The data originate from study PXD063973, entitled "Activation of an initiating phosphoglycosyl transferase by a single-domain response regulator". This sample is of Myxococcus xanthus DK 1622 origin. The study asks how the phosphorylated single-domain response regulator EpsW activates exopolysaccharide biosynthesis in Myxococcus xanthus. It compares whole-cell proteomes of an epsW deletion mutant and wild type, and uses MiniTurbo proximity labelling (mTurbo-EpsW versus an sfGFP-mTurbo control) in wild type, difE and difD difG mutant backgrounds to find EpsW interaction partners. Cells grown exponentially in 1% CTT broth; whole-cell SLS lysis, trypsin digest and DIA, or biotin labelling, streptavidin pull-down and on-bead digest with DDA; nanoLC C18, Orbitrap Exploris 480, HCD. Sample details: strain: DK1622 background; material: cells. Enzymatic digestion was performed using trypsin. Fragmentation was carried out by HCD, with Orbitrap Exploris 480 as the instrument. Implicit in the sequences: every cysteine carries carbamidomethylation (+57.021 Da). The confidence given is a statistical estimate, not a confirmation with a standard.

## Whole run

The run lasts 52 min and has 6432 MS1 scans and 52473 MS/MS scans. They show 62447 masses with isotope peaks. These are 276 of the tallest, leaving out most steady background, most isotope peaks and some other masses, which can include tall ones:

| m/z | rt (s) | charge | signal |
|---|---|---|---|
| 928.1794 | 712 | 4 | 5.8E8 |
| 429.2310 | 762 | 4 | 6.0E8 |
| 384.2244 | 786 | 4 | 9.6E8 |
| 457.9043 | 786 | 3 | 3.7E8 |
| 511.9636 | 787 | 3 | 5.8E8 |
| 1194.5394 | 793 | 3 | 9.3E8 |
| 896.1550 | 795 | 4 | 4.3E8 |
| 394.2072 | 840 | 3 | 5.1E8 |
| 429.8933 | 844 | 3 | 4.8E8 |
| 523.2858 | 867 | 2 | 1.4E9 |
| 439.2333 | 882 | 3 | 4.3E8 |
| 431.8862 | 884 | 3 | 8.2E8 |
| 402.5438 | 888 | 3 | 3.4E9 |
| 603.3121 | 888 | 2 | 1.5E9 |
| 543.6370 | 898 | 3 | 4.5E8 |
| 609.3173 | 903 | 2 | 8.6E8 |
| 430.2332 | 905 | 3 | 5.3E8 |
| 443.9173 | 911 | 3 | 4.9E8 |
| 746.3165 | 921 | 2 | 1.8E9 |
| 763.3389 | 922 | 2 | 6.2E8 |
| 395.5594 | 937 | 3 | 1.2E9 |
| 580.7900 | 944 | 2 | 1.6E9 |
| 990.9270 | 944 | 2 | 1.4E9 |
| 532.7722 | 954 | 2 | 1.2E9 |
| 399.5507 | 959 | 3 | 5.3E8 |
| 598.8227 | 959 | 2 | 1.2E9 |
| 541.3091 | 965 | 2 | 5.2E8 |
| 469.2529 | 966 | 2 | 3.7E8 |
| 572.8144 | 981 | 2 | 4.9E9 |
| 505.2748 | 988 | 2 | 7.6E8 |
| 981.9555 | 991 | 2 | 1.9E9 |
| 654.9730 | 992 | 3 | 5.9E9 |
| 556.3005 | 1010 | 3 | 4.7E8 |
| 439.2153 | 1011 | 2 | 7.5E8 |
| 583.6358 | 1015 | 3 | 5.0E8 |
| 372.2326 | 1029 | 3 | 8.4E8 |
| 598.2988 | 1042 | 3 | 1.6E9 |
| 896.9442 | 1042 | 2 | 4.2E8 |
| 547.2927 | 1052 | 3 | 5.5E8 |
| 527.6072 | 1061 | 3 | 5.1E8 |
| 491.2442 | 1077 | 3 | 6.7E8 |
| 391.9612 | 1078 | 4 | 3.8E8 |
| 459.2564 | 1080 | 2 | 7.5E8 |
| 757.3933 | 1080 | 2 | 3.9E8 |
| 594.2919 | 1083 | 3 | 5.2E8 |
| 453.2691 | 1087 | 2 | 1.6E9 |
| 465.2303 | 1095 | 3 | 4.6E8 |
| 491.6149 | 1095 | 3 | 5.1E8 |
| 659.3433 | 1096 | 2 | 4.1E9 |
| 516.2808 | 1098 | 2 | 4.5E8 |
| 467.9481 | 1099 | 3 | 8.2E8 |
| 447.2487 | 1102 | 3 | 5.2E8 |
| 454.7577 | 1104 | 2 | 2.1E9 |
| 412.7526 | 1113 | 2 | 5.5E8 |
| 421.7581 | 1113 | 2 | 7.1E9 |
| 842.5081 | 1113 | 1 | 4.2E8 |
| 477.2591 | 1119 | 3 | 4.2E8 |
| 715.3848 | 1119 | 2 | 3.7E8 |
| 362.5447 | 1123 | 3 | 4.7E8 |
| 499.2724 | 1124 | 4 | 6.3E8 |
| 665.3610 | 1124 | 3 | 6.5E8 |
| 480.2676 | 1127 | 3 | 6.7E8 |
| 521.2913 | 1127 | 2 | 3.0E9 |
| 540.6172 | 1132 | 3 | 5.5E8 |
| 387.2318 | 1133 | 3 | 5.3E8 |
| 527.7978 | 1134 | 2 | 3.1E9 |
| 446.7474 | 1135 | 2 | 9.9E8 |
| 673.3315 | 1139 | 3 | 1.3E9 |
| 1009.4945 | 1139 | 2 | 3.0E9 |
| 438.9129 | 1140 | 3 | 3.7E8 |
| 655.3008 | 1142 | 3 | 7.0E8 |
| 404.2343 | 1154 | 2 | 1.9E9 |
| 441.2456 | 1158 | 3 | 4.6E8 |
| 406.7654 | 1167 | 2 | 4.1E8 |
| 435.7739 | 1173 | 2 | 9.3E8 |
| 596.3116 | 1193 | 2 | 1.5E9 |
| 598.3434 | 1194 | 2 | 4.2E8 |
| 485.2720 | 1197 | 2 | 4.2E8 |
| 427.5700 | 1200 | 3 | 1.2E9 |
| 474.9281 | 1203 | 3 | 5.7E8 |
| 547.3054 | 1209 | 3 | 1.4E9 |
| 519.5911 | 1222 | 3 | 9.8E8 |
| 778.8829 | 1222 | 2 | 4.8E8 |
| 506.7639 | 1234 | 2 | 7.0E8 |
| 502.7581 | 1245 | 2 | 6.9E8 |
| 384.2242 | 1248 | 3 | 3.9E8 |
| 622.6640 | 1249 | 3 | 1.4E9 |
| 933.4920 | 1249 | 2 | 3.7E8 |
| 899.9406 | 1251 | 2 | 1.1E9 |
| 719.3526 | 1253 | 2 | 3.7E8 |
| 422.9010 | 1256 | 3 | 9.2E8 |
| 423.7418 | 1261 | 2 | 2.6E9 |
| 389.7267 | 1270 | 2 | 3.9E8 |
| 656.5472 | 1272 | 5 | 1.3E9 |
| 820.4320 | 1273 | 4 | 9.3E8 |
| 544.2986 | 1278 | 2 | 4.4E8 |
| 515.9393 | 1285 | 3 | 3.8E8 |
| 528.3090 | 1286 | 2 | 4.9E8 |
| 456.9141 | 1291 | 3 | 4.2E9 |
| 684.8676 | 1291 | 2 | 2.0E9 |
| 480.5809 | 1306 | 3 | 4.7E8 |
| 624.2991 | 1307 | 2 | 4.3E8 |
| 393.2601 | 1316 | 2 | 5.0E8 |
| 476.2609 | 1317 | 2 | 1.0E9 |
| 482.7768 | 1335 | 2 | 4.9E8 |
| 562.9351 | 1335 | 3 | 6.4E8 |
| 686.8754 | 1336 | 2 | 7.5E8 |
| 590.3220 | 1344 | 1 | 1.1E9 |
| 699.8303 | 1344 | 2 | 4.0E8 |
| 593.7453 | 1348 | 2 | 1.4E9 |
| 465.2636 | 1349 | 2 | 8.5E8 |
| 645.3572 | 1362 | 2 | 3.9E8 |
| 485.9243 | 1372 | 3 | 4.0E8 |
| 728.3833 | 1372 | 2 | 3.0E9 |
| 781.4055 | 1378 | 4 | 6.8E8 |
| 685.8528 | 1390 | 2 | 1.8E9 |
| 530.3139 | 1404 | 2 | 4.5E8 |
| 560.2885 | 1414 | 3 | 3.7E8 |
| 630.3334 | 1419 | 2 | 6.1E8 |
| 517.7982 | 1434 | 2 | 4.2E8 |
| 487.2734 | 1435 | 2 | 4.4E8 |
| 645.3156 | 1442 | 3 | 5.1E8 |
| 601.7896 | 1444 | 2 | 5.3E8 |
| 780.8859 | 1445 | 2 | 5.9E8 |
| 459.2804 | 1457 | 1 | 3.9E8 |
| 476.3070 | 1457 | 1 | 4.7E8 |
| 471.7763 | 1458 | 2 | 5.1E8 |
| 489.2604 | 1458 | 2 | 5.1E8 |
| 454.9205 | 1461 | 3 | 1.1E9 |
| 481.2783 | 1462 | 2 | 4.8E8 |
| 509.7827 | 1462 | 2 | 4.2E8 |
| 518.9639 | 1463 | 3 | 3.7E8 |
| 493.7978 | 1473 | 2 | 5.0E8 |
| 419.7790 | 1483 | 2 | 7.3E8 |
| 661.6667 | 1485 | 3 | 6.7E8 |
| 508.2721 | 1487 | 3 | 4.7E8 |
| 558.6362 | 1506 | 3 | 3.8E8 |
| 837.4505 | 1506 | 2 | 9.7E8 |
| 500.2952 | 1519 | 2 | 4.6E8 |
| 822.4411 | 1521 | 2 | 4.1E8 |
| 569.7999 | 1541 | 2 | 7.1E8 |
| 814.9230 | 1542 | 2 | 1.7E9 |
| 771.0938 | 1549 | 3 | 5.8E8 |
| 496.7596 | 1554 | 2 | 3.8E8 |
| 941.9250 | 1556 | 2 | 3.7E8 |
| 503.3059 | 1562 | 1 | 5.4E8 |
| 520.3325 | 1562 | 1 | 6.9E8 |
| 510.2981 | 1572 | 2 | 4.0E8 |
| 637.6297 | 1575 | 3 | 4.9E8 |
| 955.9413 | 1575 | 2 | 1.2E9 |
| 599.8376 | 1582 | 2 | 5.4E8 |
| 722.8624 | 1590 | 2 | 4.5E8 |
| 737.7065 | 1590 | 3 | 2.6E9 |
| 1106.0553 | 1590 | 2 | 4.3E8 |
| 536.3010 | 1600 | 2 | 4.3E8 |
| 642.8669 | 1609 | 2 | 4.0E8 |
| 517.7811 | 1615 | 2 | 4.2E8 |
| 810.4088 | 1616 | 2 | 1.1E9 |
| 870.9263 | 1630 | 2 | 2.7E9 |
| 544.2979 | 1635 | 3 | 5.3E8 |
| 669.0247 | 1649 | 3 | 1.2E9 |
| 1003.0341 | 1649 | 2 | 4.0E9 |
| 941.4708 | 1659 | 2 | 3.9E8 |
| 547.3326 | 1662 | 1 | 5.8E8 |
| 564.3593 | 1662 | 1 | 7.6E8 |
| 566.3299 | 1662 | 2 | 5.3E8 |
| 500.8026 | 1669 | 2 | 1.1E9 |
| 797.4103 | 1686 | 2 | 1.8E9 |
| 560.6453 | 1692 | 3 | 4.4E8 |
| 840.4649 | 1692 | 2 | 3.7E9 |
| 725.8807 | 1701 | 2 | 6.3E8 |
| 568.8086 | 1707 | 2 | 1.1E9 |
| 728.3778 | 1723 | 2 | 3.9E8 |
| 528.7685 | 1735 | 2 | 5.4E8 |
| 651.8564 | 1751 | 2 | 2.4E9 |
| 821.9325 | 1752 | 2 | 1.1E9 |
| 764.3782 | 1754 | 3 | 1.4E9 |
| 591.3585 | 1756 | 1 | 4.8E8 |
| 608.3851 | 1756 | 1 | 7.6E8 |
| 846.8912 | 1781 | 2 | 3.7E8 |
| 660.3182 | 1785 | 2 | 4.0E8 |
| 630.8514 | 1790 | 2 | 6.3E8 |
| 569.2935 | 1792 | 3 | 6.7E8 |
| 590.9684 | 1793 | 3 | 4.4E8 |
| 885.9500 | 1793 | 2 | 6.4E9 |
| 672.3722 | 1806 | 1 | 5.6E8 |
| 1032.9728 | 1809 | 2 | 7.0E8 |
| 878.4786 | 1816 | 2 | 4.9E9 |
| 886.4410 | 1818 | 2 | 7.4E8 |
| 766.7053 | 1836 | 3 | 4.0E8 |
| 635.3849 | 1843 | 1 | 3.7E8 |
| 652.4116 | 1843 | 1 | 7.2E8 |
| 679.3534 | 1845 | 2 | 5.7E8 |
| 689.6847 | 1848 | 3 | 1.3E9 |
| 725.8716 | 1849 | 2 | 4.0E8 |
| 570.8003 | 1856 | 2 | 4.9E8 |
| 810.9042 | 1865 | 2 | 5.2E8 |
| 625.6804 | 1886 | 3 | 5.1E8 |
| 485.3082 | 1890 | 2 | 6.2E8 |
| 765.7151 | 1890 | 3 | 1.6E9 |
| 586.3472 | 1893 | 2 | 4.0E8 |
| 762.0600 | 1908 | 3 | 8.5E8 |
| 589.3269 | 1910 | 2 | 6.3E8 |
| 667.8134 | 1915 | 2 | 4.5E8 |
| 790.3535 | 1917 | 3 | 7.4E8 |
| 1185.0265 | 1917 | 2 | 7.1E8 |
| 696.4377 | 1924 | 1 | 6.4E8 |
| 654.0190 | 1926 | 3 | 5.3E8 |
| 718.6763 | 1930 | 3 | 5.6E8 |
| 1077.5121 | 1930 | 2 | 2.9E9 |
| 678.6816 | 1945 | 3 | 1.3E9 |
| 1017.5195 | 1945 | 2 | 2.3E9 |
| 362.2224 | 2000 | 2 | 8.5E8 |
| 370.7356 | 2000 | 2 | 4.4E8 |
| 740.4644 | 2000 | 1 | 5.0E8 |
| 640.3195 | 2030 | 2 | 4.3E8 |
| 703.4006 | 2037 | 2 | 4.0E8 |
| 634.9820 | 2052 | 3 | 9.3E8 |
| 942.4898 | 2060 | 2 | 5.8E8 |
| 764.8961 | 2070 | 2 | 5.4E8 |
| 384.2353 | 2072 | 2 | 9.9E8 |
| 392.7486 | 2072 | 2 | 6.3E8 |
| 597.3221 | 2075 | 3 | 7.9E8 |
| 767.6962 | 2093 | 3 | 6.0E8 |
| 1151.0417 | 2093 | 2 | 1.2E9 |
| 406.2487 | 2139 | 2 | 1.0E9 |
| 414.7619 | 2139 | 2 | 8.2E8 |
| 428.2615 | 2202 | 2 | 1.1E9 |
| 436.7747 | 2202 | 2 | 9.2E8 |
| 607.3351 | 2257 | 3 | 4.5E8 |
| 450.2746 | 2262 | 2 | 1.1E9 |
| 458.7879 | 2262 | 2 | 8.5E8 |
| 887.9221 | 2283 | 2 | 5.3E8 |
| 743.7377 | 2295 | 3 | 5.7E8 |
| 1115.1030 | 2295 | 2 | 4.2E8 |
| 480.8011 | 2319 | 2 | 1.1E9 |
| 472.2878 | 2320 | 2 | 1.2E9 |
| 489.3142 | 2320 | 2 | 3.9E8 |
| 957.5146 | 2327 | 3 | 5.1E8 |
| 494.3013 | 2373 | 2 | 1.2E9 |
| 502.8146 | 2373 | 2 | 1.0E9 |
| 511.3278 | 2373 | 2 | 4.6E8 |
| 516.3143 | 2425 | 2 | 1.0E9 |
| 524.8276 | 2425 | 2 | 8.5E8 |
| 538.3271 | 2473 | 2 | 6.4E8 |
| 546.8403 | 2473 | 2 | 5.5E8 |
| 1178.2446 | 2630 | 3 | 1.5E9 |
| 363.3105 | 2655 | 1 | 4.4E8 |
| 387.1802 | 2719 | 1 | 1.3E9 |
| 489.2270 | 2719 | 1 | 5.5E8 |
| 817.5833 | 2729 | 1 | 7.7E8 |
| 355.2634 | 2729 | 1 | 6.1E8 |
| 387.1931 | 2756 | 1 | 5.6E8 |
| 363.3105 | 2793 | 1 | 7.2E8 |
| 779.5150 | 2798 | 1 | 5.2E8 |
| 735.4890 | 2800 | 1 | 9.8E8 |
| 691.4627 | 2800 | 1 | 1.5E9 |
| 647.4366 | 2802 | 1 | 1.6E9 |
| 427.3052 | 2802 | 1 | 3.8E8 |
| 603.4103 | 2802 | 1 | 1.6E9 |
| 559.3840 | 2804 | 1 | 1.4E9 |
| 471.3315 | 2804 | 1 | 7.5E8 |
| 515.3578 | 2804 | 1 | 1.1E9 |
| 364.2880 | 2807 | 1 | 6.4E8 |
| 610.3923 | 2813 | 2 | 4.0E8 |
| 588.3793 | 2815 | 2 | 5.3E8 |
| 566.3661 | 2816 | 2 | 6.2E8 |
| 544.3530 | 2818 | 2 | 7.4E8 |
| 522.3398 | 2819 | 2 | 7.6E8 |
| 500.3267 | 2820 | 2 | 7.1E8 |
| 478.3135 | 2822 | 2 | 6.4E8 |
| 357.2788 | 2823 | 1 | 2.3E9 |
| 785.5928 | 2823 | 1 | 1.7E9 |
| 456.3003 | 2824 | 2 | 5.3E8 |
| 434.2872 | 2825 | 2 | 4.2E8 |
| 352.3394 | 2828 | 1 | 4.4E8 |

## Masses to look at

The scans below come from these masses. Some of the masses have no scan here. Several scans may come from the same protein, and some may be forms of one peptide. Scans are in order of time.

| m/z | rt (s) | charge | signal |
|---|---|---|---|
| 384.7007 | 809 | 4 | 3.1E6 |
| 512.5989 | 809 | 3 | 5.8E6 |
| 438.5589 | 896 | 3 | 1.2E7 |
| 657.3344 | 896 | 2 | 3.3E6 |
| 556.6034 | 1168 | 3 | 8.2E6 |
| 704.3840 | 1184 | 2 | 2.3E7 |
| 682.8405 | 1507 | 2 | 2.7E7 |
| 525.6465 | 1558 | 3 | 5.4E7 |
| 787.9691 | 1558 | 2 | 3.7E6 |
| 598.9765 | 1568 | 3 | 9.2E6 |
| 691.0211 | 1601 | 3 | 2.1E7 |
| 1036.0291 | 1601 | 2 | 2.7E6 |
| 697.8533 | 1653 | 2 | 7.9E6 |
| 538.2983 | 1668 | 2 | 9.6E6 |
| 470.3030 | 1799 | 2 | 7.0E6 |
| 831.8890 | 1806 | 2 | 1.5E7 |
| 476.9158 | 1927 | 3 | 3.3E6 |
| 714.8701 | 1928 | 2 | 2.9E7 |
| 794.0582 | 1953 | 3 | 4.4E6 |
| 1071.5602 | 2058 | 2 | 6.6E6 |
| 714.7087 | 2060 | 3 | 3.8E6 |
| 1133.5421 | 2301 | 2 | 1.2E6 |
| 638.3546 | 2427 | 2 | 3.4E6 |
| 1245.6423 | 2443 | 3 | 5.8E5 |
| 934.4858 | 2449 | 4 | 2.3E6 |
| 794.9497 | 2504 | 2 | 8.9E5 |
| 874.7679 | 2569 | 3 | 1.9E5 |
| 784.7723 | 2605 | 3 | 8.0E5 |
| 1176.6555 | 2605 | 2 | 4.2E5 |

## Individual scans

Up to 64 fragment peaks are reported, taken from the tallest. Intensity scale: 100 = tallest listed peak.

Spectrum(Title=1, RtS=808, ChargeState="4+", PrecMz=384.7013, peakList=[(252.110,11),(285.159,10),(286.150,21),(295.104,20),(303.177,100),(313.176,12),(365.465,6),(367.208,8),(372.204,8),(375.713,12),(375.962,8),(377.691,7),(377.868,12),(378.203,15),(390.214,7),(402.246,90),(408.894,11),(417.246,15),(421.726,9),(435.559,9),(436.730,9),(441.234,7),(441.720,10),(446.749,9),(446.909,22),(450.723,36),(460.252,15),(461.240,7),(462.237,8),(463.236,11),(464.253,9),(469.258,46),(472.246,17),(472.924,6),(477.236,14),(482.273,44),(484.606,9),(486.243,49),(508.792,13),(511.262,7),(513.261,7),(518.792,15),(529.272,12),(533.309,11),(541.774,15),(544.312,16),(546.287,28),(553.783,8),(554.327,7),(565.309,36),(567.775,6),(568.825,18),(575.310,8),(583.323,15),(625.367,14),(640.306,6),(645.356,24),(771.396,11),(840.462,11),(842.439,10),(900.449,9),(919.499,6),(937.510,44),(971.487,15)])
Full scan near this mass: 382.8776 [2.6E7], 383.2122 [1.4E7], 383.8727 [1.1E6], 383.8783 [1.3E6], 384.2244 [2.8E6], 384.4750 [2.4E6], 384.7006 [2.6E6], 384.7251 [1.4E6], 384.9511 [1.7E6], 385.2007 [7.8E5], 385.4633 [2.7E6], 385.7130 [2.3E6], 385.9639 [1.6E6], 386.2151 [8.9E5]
Leading candidate: KREDLEEAYVQR
Assignment confidence: firm, 99%
What each peak is:
286.15,y2-NH3
303.18,y2
377.69,b6-NH3++
402.25,y3
441.72,b7-H2O++
450.72,b7++
462.24,internal-AYVQ
477.24,b8-H2O++
486.24,b8++
511.26,b4-H2O
529.27,b4
565.31,y4
567.78,b9++
771.40,b6
900.45,b7
971.49,b8
Likely interfering peptide: GQVLAKPGSITPHTK, 4+, precursor 384.22. Ions: y4 482.27, y5 583.32, y8 840.46, y9 937.51

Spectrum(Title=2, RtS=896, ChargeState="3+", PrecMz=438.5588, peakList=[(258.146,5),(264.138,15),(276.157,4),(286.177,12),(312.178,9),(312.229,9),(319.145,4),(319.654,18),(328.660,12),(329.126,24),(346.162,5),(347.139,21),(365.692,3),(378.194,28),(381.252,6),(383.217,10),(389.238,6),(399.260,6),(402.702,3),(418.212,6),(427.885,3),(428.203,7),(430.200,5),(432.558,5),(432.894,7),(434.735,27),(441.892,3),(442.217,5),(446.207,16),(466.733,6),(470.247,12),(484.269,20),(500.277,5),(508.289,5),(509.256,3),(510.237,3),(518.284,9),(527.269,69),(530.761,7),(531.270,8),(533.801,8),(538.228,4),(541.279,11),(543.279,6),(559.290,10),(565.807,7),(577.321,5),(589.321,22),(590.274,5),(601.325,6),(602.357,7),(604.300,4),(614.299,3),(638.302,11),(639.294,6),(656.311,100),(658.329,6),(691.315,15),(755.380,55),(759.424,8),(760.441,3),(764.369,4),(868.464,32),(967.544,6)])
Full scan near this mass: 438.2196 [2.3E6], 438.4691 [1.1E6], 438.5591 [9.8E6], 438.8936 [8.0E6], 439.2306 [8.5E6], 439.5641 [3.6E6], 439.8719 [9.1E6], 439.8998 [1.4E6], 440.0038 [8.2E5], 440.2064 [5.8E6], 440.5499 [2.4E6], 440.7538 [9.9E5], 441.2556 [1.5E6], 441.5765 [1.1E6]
Leading candidate: CSVVLVEGSHAR
Assignment confidence: firm, 99%
What each peak is:
264.14,y5++
286.18,internal-SVV
312.23,internal-VVL
319.15,a3
319.65,y6-H2O++
328.66,y6++
329.13,b3-H2O
347.14,b3
378.19,y7++
383.22,y3
399.26,internal-SVVL
418.21,a4
432.56,parent-H2O+++
432.89,parent-H2O+++ isotope
434.74,y8++
446.21,b4
470.25,y4
484.27,y9++
509.26,y5-H2O
510.24,y5-NH3
527.27,y5
533.80,y10++
541.28,b5-H2O
559.29,b5
577.32,y11++
638.30,y6-H2O
656.31,y6
755.38,y7
868.46,y8
Likely interfering peptide: NADKQGLAELEK, 3+, precursor 439.23. Ions: y2 276.16, y3 389.24, y4 518.28, y5 589.32, y7 759.42

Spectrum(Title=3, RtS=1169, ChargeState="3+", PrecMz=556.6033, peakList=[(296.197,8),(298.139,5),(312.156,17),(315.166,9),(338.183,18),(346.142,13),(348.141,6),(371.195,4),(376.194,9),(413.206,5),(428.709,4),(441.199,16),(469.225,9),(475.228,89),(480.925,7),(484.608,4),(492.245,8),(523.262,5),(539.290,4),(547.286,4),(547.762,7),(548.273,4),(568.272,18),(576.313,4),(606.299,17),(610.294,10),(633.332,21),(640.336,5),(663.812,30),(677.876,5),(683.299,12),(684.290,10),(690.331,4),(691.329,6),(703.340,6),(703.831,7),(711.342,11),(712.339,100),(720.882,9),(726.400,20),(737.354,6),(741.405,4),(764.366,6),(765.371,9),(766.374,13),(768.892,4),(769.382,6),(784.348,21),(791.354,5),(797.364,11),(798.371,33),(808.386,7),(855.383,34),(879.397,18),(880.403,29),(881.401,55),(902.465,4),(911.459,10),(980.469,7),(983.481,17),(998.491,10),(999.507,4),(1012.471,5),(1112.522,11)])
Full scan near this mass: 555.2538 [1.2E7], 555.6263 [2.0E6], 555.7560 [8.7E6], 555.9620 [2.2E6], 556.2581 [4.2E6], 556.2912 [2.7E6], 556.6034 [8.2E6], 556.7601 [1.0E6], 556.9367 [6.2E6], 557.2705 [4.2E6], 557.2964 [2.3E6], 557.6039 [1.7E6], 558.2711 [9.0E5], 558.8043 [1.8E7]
Leading candidate: MLPDVEKATDTEYR
Assignment confidence: firm, 99%
What each peak is:
312.16,internal-PDV
338.18,y2
441.20,internal-PDVE
475.23,y12+++
492.25,y8++
547.76,y9-H2O++
568.27,y4
606.30,y10++
663.81,y11++
683.30,y5
703.34,y12-H2O++
703.83,y12-NH3++
712.34,y12++
784.35,y6
855.38,y7
983.48,y8
1112.52,y9
Likely interfering peptide: ISISTSGGSFR, 2+, precursor 556.29. Ions: y5 523.26, y6 610.29, y7 711.34, y8 798.37, y9 911.46, y10 998.49

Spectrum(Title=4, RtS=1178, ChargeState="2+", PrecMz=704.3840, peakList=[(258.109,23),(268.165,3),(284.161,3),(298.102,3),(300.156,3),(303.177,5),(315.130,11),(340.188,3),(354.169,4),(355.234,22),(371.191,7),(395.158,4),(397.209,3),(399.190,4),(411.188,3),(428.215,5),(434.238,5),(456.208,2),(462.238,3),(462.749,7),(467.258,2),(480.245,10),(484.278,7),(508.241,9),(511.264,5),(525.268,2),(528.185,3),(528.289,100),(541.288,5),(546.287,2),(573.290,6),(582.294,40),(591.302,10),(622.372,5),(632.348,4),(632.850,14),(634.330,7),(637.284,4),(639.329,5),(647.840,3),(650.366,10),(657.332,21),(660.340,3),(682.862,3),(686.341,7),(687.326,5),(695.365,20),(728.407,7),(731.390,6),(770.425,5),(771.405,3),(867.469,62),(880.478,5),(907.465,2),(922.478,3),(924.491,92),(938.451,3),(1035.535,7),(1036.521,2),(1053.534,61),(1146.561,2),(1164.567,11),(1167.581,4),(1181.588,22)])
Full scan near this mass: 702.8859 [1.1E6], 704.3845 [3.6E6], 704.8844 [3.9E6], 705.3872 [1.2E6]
Leading candidate: LLQEGPLEPQQR
Assignment confidence: firm, 99%
What each peak is:
258.11,internal-QE
268.17,internal-GPL
303.18,y2
315.13,internal-QEG
340.19,internal-PLE
355.23,b3
371.19,internal-LQE
397.21,internal-EGPL
428.22,internal-LQEG
434.24,y7++
462.75,y8++
484.28,b4
511.26,y4-NH3
528.29,y4
582.29,y10-H2O++
591.30,y10++
647.84,y11++
657.33,y5
867.47,y7
880.48,b8
907.47,y8-NH3
924.49,y8
1053.53,y9
1164.57,y10-NH3
1181.59,y10

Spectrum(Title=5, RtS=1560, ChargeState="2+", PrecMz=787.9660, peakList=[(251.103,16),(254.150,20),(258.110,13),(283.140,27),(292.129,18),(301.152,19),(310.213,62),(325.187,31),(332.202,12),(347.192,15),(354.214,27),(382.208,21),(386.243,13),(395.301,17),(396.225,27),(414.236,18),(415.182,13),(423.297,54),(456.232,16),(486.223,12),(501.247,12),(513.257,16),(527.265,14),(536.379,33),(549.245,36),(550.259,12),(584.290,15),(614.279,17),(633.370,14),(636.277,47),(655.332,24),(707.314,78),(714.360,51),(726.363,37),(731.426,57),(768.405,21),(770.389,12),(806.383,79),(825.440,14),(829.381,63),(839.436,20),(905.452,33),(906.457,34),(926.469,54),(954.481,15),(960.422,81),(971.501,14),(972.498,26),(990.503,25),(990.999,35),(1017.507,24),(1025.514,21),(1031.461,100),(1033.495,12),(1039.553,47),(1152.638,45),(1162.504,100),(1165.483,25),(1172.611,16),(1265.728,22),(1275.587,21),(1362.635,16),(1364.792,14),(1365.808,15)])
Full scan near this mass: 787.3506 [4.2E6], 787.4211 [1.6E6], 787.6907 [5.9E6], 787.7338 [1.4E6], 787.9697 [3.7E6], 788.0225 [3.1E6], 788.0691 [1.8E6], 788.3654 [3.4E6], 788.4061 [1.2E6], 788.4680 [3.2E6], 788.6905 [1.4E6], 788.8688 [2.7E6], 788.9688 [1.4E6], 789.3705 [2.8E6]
Leading candidate: IPVILLSAHQGVAEK
Assignment confidence: firm, 99%
What each peak is:
310.21,b3
347.19,y3
395.30,a4
423.30,b4
536.38,b5
633.37,y12++
731.43,y14++
768.41,y7
839.44,y8
926.47,y9
1039.55,y10
1152.64,y11
1265.73,y12
1364.79,y13
Likely interfering peptide: DLGEAQGGTGYDYQVVASGMADR, 3+, precursor 787.35. Ions: b4 415.18, b5 486.22, y5 549.25, b6 614.28, y6 636.28, y7 707.31, y8 806.38, y9 905.45

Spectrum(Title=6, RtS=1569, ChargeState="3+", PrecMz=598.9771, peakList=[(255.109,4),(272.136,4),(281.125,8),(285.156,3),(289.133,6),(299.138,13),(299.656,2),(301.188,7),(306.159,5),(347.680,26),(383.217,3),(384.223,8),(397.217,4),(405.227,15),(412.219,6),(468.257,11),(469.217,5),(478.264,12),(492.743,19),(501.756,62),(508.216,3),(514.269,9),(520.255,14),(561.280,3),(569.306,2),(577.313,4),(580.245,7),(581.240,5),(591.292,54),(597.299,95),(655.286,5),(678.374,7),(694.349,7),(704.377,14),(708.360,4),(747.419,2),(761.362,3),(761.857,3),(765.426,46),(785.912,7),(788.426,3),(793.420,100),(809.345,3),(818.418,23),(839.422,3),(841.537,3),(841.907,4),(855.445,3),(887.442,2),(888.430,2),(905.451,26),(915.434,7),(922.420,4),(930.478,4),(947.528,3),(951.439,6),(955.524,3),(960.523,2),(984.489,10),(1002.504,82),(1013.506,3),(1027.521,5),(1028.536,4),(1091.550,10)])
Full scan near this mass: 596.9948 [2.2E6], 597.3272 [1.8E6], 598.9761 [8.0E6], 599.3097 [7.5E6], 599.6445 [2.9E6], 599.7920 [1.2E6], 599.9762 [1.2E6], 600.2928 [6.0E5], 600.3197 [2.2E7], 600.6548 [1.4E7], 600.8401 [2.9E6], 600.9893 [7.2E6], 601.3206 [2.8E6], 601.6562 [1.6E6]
Leading candidate: DRPVEPVPSNIADVMR
Assignment confidence: firm, 99%
What each peak is:
255.11,b2-NH3
272.14,b2
289.13,y2-NH3
306.16,y2
347.68,b6++
397.22,b7++
405.23,y3
412.22,internal-PSNI
468.26,b4
501.76,y9++
520.26,y4
569.31,a5
591.29,y5
597.30,b5
694.35,b6
704.38,y6
765.43,a7
793.42,b7
818.42,y7
887.44,y8-H2O
888.43,y8-NH3
905.45,y8
984.49,y9-H2O
1002.50,y9
1091.55,b10

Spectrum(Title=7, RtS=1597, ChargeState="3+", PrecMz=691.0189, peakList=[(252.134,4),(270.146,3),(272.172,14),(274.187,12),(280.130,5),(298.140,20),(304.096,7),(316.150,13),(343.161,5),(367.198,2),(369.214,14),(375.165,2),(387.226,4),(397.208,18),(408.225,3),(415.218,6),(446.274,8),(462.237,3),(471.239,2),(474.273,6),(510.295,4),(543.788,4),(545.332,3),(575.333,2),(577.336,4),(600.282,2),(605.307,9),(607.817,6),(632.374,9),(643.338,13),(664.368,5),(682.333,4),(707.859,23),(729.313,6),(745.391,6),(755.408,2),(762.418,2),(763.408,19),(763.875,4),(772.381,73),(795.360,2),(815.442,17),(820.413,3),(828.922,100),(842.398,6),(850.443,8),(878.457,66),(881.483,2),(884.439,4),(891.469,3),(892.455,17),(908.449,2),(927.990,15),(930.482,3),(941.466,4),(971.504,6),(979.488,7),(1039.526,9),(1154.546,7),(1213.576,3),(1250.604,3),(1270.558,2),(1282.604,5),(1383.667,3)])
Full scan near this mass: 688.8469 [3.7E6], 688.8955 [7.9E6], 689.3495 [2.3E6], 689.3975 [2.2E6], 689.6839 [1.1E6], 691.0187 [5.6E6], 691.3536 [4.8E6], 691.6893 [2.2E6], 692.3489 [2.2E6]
Leading candidate: ESVVIEEAQRDPLMAEVR
Assignment confidence: firm, 99%
What each peak is:
274.19,y2
298.14,b3-H2O
316.15,b3
387.23,a4
397.21,b4-H2O
408.23,y7++
415.22,b4
510.30,b5-H2O
543.79,y9++
605.31,y5
607.82,y10++
643.34,y11++
707.86,y12++
772.38,y13++
815.44,y7
820.41,y14-NH3++
828.92,y14++
878.46,y15++
927.99,y16++
971.50,y17++

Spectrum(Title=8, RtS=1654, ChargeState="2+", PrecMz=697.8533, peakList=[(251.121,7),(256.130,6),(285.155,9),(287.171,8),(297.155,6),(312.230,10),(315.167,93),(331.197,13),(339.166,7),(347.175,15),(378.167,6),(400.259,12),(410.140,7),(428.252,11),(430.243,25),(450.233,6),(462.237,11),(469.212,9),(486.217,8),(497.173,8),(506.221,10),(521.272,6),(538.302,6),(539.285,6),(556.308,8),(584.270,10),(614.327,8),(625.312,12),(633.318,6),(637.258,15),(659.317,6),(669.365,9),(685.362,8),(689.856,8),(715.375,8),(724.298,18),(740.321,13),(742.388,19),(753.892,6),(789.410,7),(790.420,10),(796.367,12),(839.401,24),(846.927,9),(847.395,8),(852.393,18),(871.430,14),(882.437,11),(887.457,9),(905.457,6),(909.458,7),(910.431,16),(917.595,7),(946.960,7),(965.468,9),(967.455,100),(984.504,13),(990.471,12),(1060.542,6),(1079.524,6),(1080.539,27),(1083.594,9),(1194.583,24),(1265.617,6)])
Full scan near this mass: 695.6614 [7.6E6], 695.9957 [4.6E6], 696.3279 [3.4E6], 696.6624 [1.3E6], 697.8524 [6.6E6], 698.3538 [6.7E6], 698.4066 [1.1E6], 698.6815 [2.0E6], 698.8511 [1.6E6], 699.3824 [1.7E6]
Leading candidate: SLNLGAVDYMSKP
Assignment confidence: firm, 99%
What each peak is:
285.16,internal-NLG
287.17,a3
297.16,b3-H2O
315.17,b3
331.20,y3
347.18,internal-MSK
378.17,internal-VDY
410.14,internal-DYM
428.25,b4
462.24,y4
497.17,internal-DYMS
538.30,b6-H2O
539.29,b6-NH3
556.31,b6
740.32,y6
839.40,y7
910.43,y8
967.46,y9
1080.54,y10
1194.58,y11

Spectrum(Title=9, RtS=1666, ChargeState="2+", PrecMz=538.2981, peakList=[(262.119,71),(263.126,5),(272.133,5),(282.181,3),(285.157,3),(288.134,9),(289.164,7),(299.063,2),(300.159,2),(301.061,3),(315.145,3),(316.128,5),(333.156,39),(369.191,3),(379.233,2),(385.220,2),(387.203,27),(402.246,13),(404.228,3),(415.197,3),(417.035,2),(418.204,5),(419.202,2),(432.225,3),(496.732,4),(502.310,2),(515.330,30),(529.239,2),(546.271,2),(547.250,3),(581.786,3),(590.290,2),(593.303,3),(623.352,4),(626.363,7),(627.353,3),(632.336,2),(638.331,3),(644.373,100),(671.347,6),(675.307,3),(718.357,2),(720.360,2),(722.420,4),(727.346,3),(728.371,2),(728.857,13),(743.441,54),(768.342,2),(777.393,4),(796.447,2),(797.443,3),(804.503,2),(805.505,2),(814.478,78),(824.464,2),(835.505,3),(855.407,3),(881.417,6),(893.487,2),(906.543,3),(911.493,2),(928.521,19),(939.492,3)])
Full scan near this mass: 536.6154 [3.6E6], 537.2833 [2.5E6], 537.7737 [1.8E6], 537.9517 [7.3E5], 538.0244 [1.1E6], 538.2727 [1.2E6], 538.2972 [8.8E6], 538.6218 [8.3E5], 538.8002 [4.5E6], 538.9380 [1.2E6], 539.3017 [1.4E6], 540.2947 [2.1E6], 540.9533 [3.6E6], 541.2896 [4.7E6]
Leading candidate: FNAVELLNR
Assignment confidence: firm, 99%
What each peak is:
262.12,b2
272.13,y2-NH3
285.16,internal-NAV
289.16,y2
315.15,b3-H2O
316.13,b3-NH3
333.16,b3
385.22,y3-NH3
402.25,y3
404.23,a4
415.20,b4-NH3
432.23,b4
515.33,y4
626.36,y5-H2O
644.37,y5
743.44,y6
814.48,y7
911.49,y8-NH3
928.52,y8

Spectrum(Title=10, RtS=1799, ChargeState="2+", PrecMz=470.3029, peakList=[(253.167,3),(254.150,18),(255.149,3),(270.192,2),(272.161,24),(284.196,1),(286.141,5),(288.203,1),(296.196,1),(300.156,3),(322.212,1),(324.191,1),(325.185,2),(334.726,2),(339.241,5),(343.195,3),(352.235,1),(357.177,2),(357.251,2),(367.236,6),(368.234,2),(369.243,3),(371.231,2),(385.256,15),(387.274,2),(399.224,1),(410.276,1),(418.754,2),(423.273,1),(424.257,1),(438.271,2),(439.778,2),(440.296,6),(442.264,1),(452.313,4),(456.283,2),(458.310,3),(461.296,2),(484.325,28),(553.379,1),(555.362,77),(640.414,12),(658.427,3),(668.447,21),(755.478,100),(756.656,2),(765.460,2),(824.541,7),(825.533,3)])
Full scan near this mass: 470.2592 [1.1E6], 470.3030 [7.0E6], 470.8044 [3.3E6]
Leading candidate: ALSLAVLRP
Assignment confidence: firm, 99%
What each peak is:
254.15,b3-H2O
255.15,y2-NH3
270.19,internal-LR
272.16,b3
284.20,internal-LAV
334.73,y6++
367.24,b4-H2O
368.23,y3-NH3
371.23,internal-SLAV
385.26,y3
438.27,b5-H2O
440.30,internal-AVLR
456.28,b5
461.30,parent-H2O++
484.33,y4
555.36,y5
755.48,y7
824.54,b8

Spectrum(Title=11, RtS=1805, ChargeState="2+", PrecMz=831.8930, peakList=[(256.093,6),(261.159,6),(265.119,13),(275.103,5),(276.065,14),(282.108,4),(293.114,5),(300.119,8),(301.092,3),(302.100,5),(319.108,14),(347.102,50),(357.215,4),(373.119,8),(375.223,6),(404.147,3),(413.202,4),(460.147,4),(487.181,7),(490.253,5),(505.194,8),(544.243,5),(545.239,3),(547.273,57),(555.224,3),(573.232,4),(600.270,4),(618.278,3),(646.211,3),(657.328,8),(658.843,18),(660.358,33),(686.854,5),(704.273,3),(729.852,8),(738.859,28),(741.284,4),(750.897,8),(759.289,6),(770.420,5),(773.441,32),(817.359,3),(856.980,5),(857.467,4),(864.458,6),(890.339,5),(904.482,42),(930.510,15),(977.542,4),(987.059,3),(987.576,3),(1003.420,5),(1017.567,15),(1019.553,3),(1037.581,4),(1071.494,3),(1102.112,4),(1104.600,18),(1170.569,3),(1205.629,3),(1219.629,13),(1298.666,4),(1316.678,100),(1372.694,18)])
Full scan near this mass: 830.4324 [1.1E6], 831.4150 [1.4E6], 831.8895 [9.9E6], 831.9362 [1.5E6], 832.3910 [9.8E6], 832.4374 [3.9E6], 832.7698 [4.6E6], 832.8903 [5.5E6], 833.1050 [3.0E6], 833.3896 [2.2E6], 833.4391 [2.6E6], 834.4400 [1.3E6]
Leading candidate: ADCPDSLMLIGDEVK
Assignment confidence: firm, 99%
What each peak is:
276.07,internal-DC
282.11,internal-PDS-H2O
300.12,internal-PDS
302.10,internal-GDE
319.11,a3
347.10,b3
357.22,y3-H2O
373.12,internal-DCP
375.22,y3
413.20,internal-PDSL
460.15,internal-CPDS
490.25,y4
544.24,internal-PDSLM
547.27,y5
646.21,b6
657.33,internal-PDSLML
658.84,y12++
660.36,y6
729.85,y13-H2O++
738.86,y13++
741.28,b7-H2O
773.44,y7
890.34,b8
904.48,y8
1003.42,b9
1017.57,y9
1104.60,y10
1219.63,y11
1298.67,y12-H2O
1316.68,y12

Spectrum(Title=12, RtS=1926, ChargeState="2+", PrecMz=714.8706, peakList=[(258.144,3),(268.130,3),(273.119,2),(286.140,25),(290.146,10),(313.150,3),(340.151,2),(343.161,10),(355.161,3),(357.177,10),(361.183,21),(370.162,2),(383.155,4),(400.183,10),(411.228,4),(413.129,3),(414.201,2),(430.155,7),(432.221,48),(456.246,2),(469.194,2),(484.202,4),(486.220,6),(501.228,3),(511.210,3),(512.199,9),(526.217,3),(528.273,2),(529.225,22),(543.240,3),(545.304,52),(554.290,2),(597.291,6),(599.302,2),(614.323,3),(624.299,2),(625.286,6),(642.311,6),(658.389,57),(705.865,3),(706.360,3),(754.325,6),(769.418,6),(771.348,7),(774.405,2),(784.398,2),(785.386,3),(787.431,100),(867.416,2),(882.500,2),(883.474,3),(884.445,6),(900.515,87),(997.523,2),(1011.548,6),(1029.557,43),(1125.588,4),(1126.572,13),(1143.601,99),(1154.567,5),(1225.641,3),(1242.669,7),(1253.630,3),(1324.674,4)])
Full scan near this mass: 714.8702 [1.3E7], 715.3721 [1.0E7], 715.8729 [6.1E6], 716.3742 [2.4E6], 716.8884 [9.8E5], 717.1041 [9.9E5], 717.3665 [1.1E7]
Leading candidate: DAVNELEILAADR
Assignment confidence: firm, 99%
What each peak is:
258.14,a3
268.13,b3-H2O
273.12,y2-NH3
286.14,b3
290.15,y2
343.16,internal-VNE
357.18,internal-NEL
361.18,y3
383.16,b4-NH3
400.18,b4
414.20,internal-AVNE
432.22,y4
456.25,internal-VNEL
486.22,internal-NELE
501.23,a5
511.21,b5-H2O
512.20,b5-NH3
528.27,y5-NH3
529.23,b5
545.30,y5
624.30,b6-H2O
625.29,b6-NH3
642.31,b6
658.39,y6
705.87,parent-H2O++
706.36,parent-NH3++
754.33,b7-NH3
769.42,y7-H2O
771.35,b7
787.43,y7
867.42,b8-NH3
882.50,y8-H2O
900.52,y8
997.52,b9
1011.55,y9-H2O
1029.56,y9
1125.59,y10-H2O
1126.57,y10-NH3
1143.60,y10
1225.64,y11-NH3
1242.67,y11

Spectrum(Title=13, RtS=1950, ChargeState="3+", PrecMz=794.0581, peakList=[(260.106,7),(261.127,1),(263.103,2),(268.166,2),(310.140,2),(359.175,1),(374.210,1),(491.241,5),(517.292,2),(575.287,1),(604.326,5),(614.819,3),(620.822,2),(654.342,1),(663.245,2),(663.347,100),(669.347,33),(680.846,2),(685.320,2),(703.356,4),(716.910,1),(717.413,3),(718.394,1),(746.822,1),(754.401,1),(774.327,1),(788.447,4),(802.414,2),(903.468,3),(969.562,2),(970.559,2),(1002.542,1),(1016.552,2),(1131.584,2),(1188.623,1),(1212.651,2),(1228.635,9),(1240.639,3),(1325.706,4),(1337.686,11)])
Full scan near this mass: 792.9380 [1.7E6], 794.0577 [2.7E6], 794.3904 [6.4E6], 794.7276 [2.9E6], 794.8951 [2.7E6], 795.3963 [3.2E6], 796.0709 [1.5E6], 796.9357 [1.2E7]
Leading candidate: VCVQDDGVGIPPDELHLVFDR
Assignment confidence: good, 90%
What each peak is:
260.11,b2
268.17,internal-GIP
310.14,internal-PPD
359.18,b3
620.82,y10++
669.35,y11++
754.40,y13++
1240.64,y10
1337.69,y11
Likely interfering peptide: FDPPDLTVGEWGVR, 2+, precursor 794.39. Ions: b2 263.10, y4 517.29, b6 685.32, y6 703.36, y8 903.47, y9 1016.55, y10 1131.58, y11 1228.64

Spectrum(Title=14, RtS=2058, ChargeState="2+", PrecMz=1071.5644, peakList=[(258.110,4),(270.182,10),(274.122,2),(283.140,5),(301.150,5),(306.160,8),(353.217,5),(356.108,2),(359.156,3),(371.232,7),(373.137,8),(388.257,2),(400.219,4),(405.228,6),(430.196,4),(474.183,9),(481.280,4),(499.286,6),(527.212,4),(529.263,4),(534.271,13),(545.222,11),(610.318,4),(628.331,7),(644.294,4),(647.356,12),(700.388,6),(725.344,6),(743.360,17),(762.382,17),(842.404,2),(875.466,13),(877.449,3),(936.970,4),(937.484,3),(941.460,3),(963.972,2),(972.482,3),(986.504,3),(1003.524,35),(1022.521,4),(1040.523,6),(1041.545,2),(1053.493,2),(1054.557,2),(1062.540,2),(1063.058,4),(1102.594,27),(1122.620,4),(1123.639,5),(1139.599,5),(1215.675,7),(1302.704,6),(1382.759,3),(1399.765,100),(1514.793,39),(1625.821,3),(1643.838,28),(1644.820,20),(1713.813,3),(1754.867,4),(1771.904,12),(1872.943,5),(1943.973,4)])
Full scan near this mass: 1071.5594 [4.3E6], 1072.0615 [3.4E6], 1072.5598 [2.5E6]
Leading candidate: VVATQEDPSLVQLDIEVMR
Assignment confidence: firm, 99%
What each peak is:
258.11,internal-QE
270.18,b3
283.14,internal-ATQ-H2O
301.15,internal-ATQ
306.16,y2
353.22,b4-H2O
359.16,internal-TQE
371.23,b4
373.14,internal-QED
400.22,internal-VATQ
405.23,y3
430.20,internal-ATQE
474.18,internal-TQED
481.28,b5-H2O
499.29,b5
534.27,y4
610.32,b6-H2O
628.33,b6
647.36,y5
700.39,y12++
725.34,b7-H2O
743.36,b7
762.38,y6
875.47,y7
877.45,y15-H2O++
936.97,y16++
963.97,y17-NH3++
972.48,y17++
986.50,y8-NH3
1003.52,y8
1022.52,b10-H2O
1040.52,b10
1063.06,parent-NH3++
1102.59,y9
1139.60,b11
1215.68,y10
1302.70,y11
1399.77,y12
1514.79,y13
1625.82,y14-H2O
1643.84,y14
1754.87,y15-NH3
1771.90,y15
1872.94,y16
1943.97,y17

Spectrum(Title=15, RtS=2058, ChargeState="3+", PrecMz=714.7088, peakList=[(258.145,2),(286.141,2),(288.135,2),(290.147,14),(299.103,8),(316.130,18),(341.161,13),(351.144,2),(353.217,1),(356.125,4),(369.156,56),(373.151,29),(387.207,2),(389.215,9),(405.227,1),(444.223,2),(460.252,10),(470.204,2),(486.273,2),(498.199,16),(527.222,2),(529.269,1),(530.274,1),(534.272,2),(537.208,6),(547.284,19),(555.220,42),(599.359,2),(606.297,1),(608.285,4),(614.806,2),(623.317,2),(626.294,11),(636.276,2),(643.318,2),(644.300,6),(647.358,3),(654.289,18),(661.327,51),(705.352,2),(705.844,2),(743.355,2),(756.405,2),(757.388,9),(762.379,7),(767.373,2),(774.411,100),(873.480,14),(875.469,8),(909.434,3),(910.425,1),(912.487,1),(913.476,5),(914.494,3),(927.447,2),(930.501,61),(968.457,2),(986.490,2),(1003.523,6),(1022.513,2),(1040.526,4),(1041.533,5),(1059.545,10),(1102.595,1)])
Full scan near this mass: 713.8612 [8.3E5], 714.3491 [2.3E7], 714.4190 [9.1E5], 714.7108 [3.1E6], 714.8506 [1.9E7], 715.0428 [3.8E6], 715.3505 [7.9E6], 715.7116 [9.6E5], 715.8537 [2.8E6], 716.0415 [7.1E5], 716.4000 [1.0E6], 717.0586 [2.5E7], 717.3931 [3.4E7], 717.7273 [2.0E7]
Same neutral mass as scan 14, in a different charge state and at about the same time. The peaks in common include that scan's b10, y3, y4, y5, y6, y7, y8 and y9.
Leading candidate: VVATQEDPSLVQLDIEVMR
Assignment confidence: good, 90%
What each peak is:
353.22,b4-H2O
405.23,y3
534.27,y4
647.36,y5
743.36,b7
762.38,y6
875.47,y7
909.43,b9-H2O
910.43,b9-NH3
927.45,b9
986.49,y8-NH3
1003.52,y8
1022.51,b10-H2O
1040.53,b10
1041.53,b10 isotope
1102.60,y9

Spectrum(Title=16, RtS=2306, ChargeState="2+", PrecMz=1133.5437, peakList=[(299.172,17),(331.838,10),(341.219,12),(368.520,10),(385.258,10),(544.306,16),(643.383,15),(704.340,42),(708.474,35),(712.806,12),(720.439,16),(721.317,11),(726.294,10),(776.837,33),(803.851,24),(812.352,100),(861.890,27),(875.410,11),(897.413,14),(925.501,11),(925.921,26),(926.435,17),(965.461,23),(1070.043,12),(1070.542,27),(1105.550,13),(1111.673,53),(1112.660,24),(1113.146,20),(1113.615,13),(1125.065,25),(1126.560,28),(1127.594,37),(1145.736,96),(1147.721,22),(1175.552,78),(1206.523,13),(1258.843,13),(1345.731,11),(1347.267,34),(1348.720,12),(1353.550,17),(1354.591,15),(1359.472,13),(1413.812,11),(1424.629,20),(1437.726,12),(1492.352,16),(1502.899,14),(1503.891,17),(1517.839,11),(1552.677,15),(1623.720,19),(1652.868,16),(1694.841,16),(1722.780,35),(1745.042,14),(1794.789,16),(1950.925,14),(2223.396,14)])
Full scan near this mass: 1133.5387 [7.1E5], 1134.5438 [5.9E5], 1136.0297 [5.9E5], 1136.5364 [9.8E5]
Leading candidate: ADASFGRDEQEFAQAVAGVLAN
Assignment confidence: good, 85%
What each peak is:
299.17,y3-H2O
341.22,internal-AGVL
544.31,y6
643.38,y7
712.81,b13++
776.84,b14++
803.85,b15-NH3++
812.35,b15++
861.89,b16++
897.41,b17++
925.92,b18++
1206.52,b11
1353.55,b12
1424.63,b13
1552.68,b14
1623.72,b15
1722.78,b16

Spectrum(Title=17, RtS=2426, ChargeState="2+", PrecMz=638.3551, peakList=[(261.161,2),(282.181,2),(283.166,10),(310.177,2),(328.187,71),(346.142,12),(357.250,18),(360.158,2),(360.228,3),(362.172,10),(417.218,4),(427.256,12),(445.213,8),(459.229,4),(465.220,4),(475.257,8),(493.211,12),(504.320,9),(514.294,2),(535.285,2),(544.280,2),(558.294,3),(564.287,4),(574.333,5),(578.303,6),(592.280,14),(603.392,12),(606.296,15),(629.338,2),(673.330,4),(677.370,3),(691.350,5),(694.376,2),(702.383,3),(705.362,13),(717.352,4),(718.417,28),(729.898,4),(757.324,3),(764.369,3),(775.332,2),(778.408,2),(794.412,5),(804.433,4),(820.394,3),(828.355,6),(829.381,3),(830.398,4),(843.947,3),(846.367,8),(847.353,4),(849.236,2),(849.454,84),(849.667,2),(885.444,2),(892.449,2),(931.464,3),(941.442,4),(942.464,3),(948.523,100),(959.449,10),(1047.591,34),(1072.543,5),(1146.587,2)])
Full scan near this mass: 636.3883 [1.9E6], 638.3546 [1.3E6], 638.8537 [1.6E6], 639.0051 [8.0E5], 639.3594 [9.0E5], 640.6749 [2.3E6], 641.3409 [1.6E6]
Leading candidate: DLVVMDVFLPK
Assignment confidence: firm, 99%
What each peak is:
261.16,internal-FL
310.18,b3-H2O
328.19,b3
346.14,internal-VMD
357.25,y3
360.23,internal-VFL
362.17,internal-DVF
427.26,b4
445.21,internal-VVMD
475.26,internal-DVFL
493.21,internal-MDVF
504.32,y4
558.29,b5
603.39,y5
673.33,b6
718.42,y6
849.45,y7
948.52,y8
1047.59,y9

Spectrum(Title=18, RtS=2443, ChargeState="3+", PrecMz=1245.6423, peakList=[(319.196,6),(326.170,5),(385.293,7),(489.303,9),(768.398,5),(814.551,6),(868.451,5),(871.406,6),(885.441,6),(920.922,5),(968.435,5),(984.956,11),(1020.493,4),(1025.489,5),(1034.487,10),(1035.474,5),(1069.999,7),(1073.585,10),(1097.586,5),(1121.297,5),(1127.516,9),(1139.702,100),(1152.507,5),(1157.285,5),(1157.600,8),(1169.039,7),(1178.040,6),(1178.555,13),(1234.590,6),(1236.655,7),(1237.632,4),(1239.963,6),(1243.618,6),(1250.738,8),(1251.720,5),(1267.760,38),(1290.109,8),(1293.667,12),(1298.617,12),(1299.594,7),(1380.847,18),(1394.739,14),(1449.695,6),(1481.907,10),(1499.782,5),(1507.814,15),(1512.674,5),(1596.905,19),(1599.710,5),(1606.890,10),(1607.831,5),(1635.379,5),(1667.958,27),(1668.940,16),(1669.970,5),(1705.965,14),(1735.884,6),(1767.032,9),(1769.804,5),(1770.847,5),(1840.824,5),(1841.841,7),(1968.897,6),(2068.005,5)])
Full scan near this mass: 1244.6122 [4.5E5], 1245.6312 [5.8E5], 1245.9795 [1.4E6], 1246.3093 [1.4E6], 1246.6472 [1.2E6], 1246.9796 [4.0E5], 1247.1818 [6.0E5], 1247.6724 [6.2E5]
Leading candidate: LTSSGYQCASAEKESGLAQVADTLQPEVVLLAVTAK
Assignment confidence: good, 90%
What each peak is:
319.20,y3
326.17,internal-PEV
489.30,y5
814.55,y8
920.92,b18++
984.96,b19++
1025.49,b20-H2O++
1034.49,b20++
1070.00,b21++
1127.52,b22++
1139.70,y11
1169.04,b23-H2O++
1178.04,b23++
1234.59,b24++
1239.96,parent-NH3+++
1250.74,y12-NH3
1267.76,y12
1290.11,b25-NH3++
1298.62,b25++
1380.85,y13
1481.91,y14
1499.78,y29++
1512.67,b14
1596.91,y15
1599.71,b15
1667.96,y16
1767.03,y17
1769.80,b17
1840.82,b18
1841.84,b18 isotope
1968.90,b19

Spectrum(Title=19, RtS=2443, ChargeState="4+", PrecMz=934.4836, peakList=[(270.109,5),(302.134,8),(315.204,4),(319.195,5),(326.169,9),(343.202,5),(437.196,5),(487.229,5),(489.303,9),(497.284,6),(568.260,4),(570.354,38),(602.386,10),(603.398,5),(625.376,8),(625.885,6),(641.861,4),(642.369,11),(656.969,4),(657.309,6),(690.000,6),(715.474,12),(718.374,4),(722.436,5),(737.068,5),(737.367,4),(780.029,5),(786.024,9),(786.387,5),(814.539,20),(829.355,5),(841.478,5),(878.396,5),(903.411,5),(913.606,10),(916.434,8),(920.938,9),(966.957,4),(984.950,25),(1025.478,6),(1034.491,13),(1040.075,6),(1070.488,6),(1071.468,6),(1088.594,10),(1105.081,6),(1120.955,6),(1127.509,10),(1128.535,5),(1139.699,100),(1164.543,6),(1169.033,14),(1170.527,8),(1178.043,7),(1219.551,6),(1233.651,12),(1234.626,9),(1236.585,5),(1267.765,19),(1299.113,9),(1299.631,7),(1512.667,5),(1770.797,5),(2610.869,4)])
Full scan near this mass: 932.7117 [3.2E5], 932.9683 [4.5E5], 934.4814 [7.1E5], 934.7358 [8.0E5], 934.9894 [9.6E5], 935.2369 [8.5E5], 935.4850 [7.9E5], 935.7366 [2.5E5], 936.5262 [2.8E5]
Same neutral mass as scan 18, in a different charge state and at about the same time. The peaks in common include that scan's b20++, b22++, b23++, y3, y5, y8, y11 and y12.
Leading candidate: LTSSGYQCASAEKESGLAQVADTLQPEVVLLAVTAK
Assignment confidence: good, 90%
What each peak is:
319.20,y3
326.17,internal-PEV
489.30,y5
570.35,y11++
602.39,y6
625.38,y12-H2O++
715.47,y7
814.54,y8
913.61,y9
984.95,b19++
1025.48,b20-H2O++
1034.49,b20++
1127.51,b22++
1139.70,y11
1169.03,b23-H2O++
1178.04,b23++
1267.77,y12
1512.67,b14

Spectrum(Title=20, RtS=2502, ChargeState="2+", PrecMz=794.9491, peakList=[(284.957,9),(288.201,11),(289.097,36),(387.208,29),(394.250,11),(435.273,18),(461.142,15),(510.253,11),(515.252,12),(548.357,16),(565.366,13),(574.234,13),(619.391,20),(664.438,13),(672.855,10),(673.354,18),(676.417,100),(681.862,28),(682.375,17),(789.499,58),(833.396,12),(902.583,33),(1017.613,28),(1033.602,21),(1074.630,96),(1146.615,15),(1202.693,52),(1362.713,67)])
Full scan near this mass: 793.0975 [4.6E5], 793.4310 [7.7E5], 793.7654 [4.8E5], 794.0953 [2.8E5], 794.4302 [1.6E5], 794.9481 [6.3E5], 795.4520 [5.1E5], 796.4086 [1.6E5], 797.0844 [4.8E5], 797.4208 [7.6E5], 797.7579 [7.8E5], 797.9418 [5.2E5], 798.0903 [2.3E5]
Leading candidate: LICQGDLLGALFLR
Assignment confidence: firm, 99%
What each peak is:
288.20,y2
289.10,internal-CQ
387.21,b3
435.27,y3
461.14,internal-CQGD
548.36,y4
619.39,y5
672.86,y12-H2O++
673.35,y12-NH3++
676.42,y6
681.86,y12++
789.50,y7
902.58,y8
1017.61,y9
1074.63,y10
1202.69,y11
1362.71,y12

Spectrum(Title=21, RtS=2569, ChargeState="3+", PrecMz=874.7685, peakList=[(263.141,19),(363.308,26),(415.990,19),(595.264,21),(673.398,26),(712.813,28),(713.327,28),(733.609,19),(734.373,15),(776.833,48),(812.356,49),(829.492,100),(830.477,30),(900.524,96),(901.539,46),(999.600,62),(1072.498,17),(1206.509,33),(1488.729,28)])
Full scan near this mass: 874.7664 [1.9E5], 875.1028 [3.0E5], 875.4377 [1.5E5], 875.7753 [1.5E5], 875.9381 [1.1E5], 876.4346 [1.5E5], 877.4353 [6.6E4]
Against scan 16, this peptide measures about 356.21 Da heavier. The peaks in common include that scan's b11, b13++, b14++ and b15++. Moved by the same mass: that scan's y6 to 900.52 (y9 here), y7 to 999.60 (y10 here).
Leading candidate: ADASFGRDEQEFAQAVAGVLANSIR
Assignment confidence: good, 90%
What each peak is:
673.40,y6
712.81,b13++
776.83,b14++
812.36,b15++
829.49,y8
900.52,y9
999.60,y10
1206.51,b11

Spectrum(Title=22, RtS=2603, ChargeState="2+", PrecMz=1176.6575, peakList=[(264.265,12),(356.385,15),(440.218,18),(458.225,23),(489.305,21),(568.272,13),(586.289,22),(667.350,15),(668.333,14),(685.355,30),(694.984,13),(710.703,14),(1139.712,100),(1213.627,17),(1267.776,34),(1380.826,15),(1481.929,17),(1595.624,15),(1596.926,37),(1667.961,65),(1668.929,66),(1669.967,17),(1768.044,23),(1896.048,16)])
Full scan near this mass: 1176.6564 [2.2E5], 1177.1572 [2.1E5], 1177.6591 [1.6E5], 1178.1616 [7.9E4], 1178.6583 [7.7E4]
Against scan 18, the neutral mass is about 1382.60 Da lighter. The peaks in common include scan 18's y5, y11, y12, y15 and y16. Shifted by that mass: that scan's b18 to 458.23 (b5 here), b19 to 586.29 (b6 here).
Leading candidate: ESGLAQVADTLQPEVVLLAVTAK
Assignment confidence: good, 90%
What each peak is:
440.22,b5-H2O
458.23,b5
489.31,y5
568.27,b6-H2O
586.29,b6
667.35,b7-H2O
668.33,b7-NH3
685.36,b7
1139.71,y11
1213.63,b12
1267.78,y12
1596.93,y15
1667.96,y16

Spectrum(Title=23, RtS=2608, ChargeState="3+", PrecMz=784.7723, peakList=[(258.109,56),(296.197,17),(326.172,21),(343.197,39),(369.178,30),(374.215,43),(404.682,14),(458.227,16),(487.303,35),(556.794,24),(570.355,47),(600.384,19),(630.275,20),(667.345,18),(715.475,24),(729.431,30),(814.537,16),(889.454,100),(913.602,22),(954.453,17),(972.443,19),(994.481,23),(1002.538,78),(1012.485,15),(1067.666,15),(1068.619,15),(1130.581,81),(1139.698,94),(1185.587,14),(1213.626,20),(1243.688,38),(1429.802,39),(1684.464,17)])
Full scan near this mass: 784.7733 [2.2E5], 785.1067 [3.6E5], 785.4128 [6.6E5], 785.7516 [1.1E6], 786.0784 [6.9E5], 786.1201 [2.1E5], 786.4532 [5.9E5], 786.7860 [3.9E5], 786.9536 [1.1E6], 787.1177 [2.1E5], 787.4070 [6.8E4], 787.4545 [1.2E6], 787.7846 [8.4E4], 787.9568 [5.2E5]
Same neutral mass as scan 22, in a different charge state and at about the same time. The peaks in common include that scan's b5, b12 and y11.
Leading candidate: ESGLAQVADTLQPEVVLLAVTAK
Assignment confidence: good, 90%
What each peak is:
326.17,internal-PEV
343.20,internal-TLQ
369.18,b4-H2O
458.23,b5
570.36,y11++
667.35,b7-H2O
715.48,y7
814.54,y8
913.60,y9
954.45,b10-H2O
1068.62,y21++
1139.70,y11
1213.63,b12
Likely interfering peptide: ADAISGDPVVSVIQLCELLAQR, 3+, precursor 785.41. Ions: b3 258.11, y3 374.22, y4 487.30, y5 600.38, b7 630.28, y6 729.43, y7 889.45, y8 1002.54, y10 1243.69

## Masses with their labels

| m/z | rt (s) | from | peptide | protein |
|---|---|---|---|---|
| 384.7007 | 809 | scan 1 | KREDLEEAYVQR | histidine kinase (Q1D3G7) |
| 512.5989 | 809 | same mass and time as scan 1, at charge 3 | KREDLEEAYVQR | histidine kinase (Q1D3G7) |
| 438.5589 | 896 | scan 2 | CSVVLVEGSHAR | histidine kinase (Q1D3G7) |
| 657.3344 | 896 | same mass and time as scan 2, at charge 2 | CSVVLVEGSHAR | histidine kinase (Q1D3G7) |
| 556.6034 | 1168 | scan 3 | MLPDVEKATDTEYR | histidine kinase (Q1D3G7) |
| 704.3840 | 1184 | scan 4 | LLQEGPLEPQQR | histidine kinase (Q1D3G7) |
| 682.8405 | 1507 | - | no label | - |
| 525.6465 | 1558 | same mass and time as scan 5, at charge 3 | IPVILLSAHQGVAEK | histidine kinase (Q1D3G7) |
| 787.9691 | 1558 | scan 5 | IPVILLSAHQGVAEK | histidine kinase (Q1D3G7) |
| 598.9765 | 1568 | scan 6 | DRPVEPVPSNIADVMR | histidine kinase (Q1D3G7) |
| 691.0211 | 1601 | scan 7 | ESVVIEEAQRDPLMAEVR | histidine kinase (Q1D3G7) |
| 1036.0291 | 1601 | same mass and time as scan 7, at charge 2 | ESVVIEEAQRDPLMAEVR | histidine kinase (Q1D3G7) |
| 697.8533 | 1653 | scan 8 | SLNLGAVDYMSKP | histidine kinase (Q1D3G7) |
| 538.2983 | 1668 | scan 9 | FNAVELLNR | histidine kinase (Q1D3G7) |
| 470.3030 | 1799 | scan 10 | ALSLAVLRP | histidine kinase (Q1D3G7) |
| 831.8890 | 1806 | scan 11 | ADCPDSLMLIGDEVK | histidine kinase (Q1D3G7) |
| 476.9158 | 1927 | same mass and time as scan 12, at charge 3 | DAVNELEILAADR | histidine kinase (Q1D3G7) |
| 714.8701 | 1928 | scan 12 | DAVNELEILAADR | histidine kinase (Q1D3G7) |
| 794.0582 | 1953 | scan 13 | VCVQDDGVGIPPDELHLVFDR | histidine kinase (Q1D3G7) |
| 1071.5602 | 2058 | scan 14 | VVATQEDPSLVQLDIEVMR | histidine kinase (Q1D3G7) |
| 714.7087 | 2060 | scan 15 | VVATQEDPSLVQLDIEVMR | histidine kinase (Q1D3G7) |
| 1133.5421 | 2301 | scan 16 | ADASFGRDEQEFAQAVAGVLAN | histidine kinase (Q1D3G7) |
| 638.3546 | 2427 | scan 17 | DLVVMDVFLPK | histidine kinase (Q1D3G7) |
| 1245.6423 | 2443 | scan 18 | LTSSGYQCASAEKESGLAQVADTLQPEVVLLAVTAK | histidine kinase (Q1D3G7) |
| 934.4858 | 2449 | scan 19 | LTSSGYQCASAEKESGLAQVADTLQPEVVLLAVTAK | histidine kinase (Q1D3G7) |
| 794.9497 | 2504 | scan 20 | LICQGDLLGALFLR | histidine kinase (Q1D3G7) |
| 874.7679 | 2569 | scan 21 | ADASFGRDEQEFAQAVAGVLANSIR | histidine kinase (Q1D3G7) |
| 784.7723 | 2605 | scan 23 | ESGLAQVADTLQPEVVLLAVTAK | histidine kinase (Q1D3G7) |
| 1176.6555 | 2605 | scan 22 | ESGLAQVADTLQPEVVLLAVTAK | histidine kinase (Q1D3G7) |

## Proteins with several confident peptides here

- Scans 1, 2, 3, 4, 5, 6, 7, 8, 9, 10, 11, 12, 13, 14, 15, 16, 17, 18, 19, 20, 21, 22 and 23: 20 peptides of histidine kinase (MXAN_4640, Q1D3G7). These scans cover residues 25-60, 168-179, 183-201, 213-230, 246-259, 263-287, 298-309, 351-362, 408-420, 426-440, 479-499, 610-620, 639-653, 656-677, 735-759 and 795-808 of its 836 residues.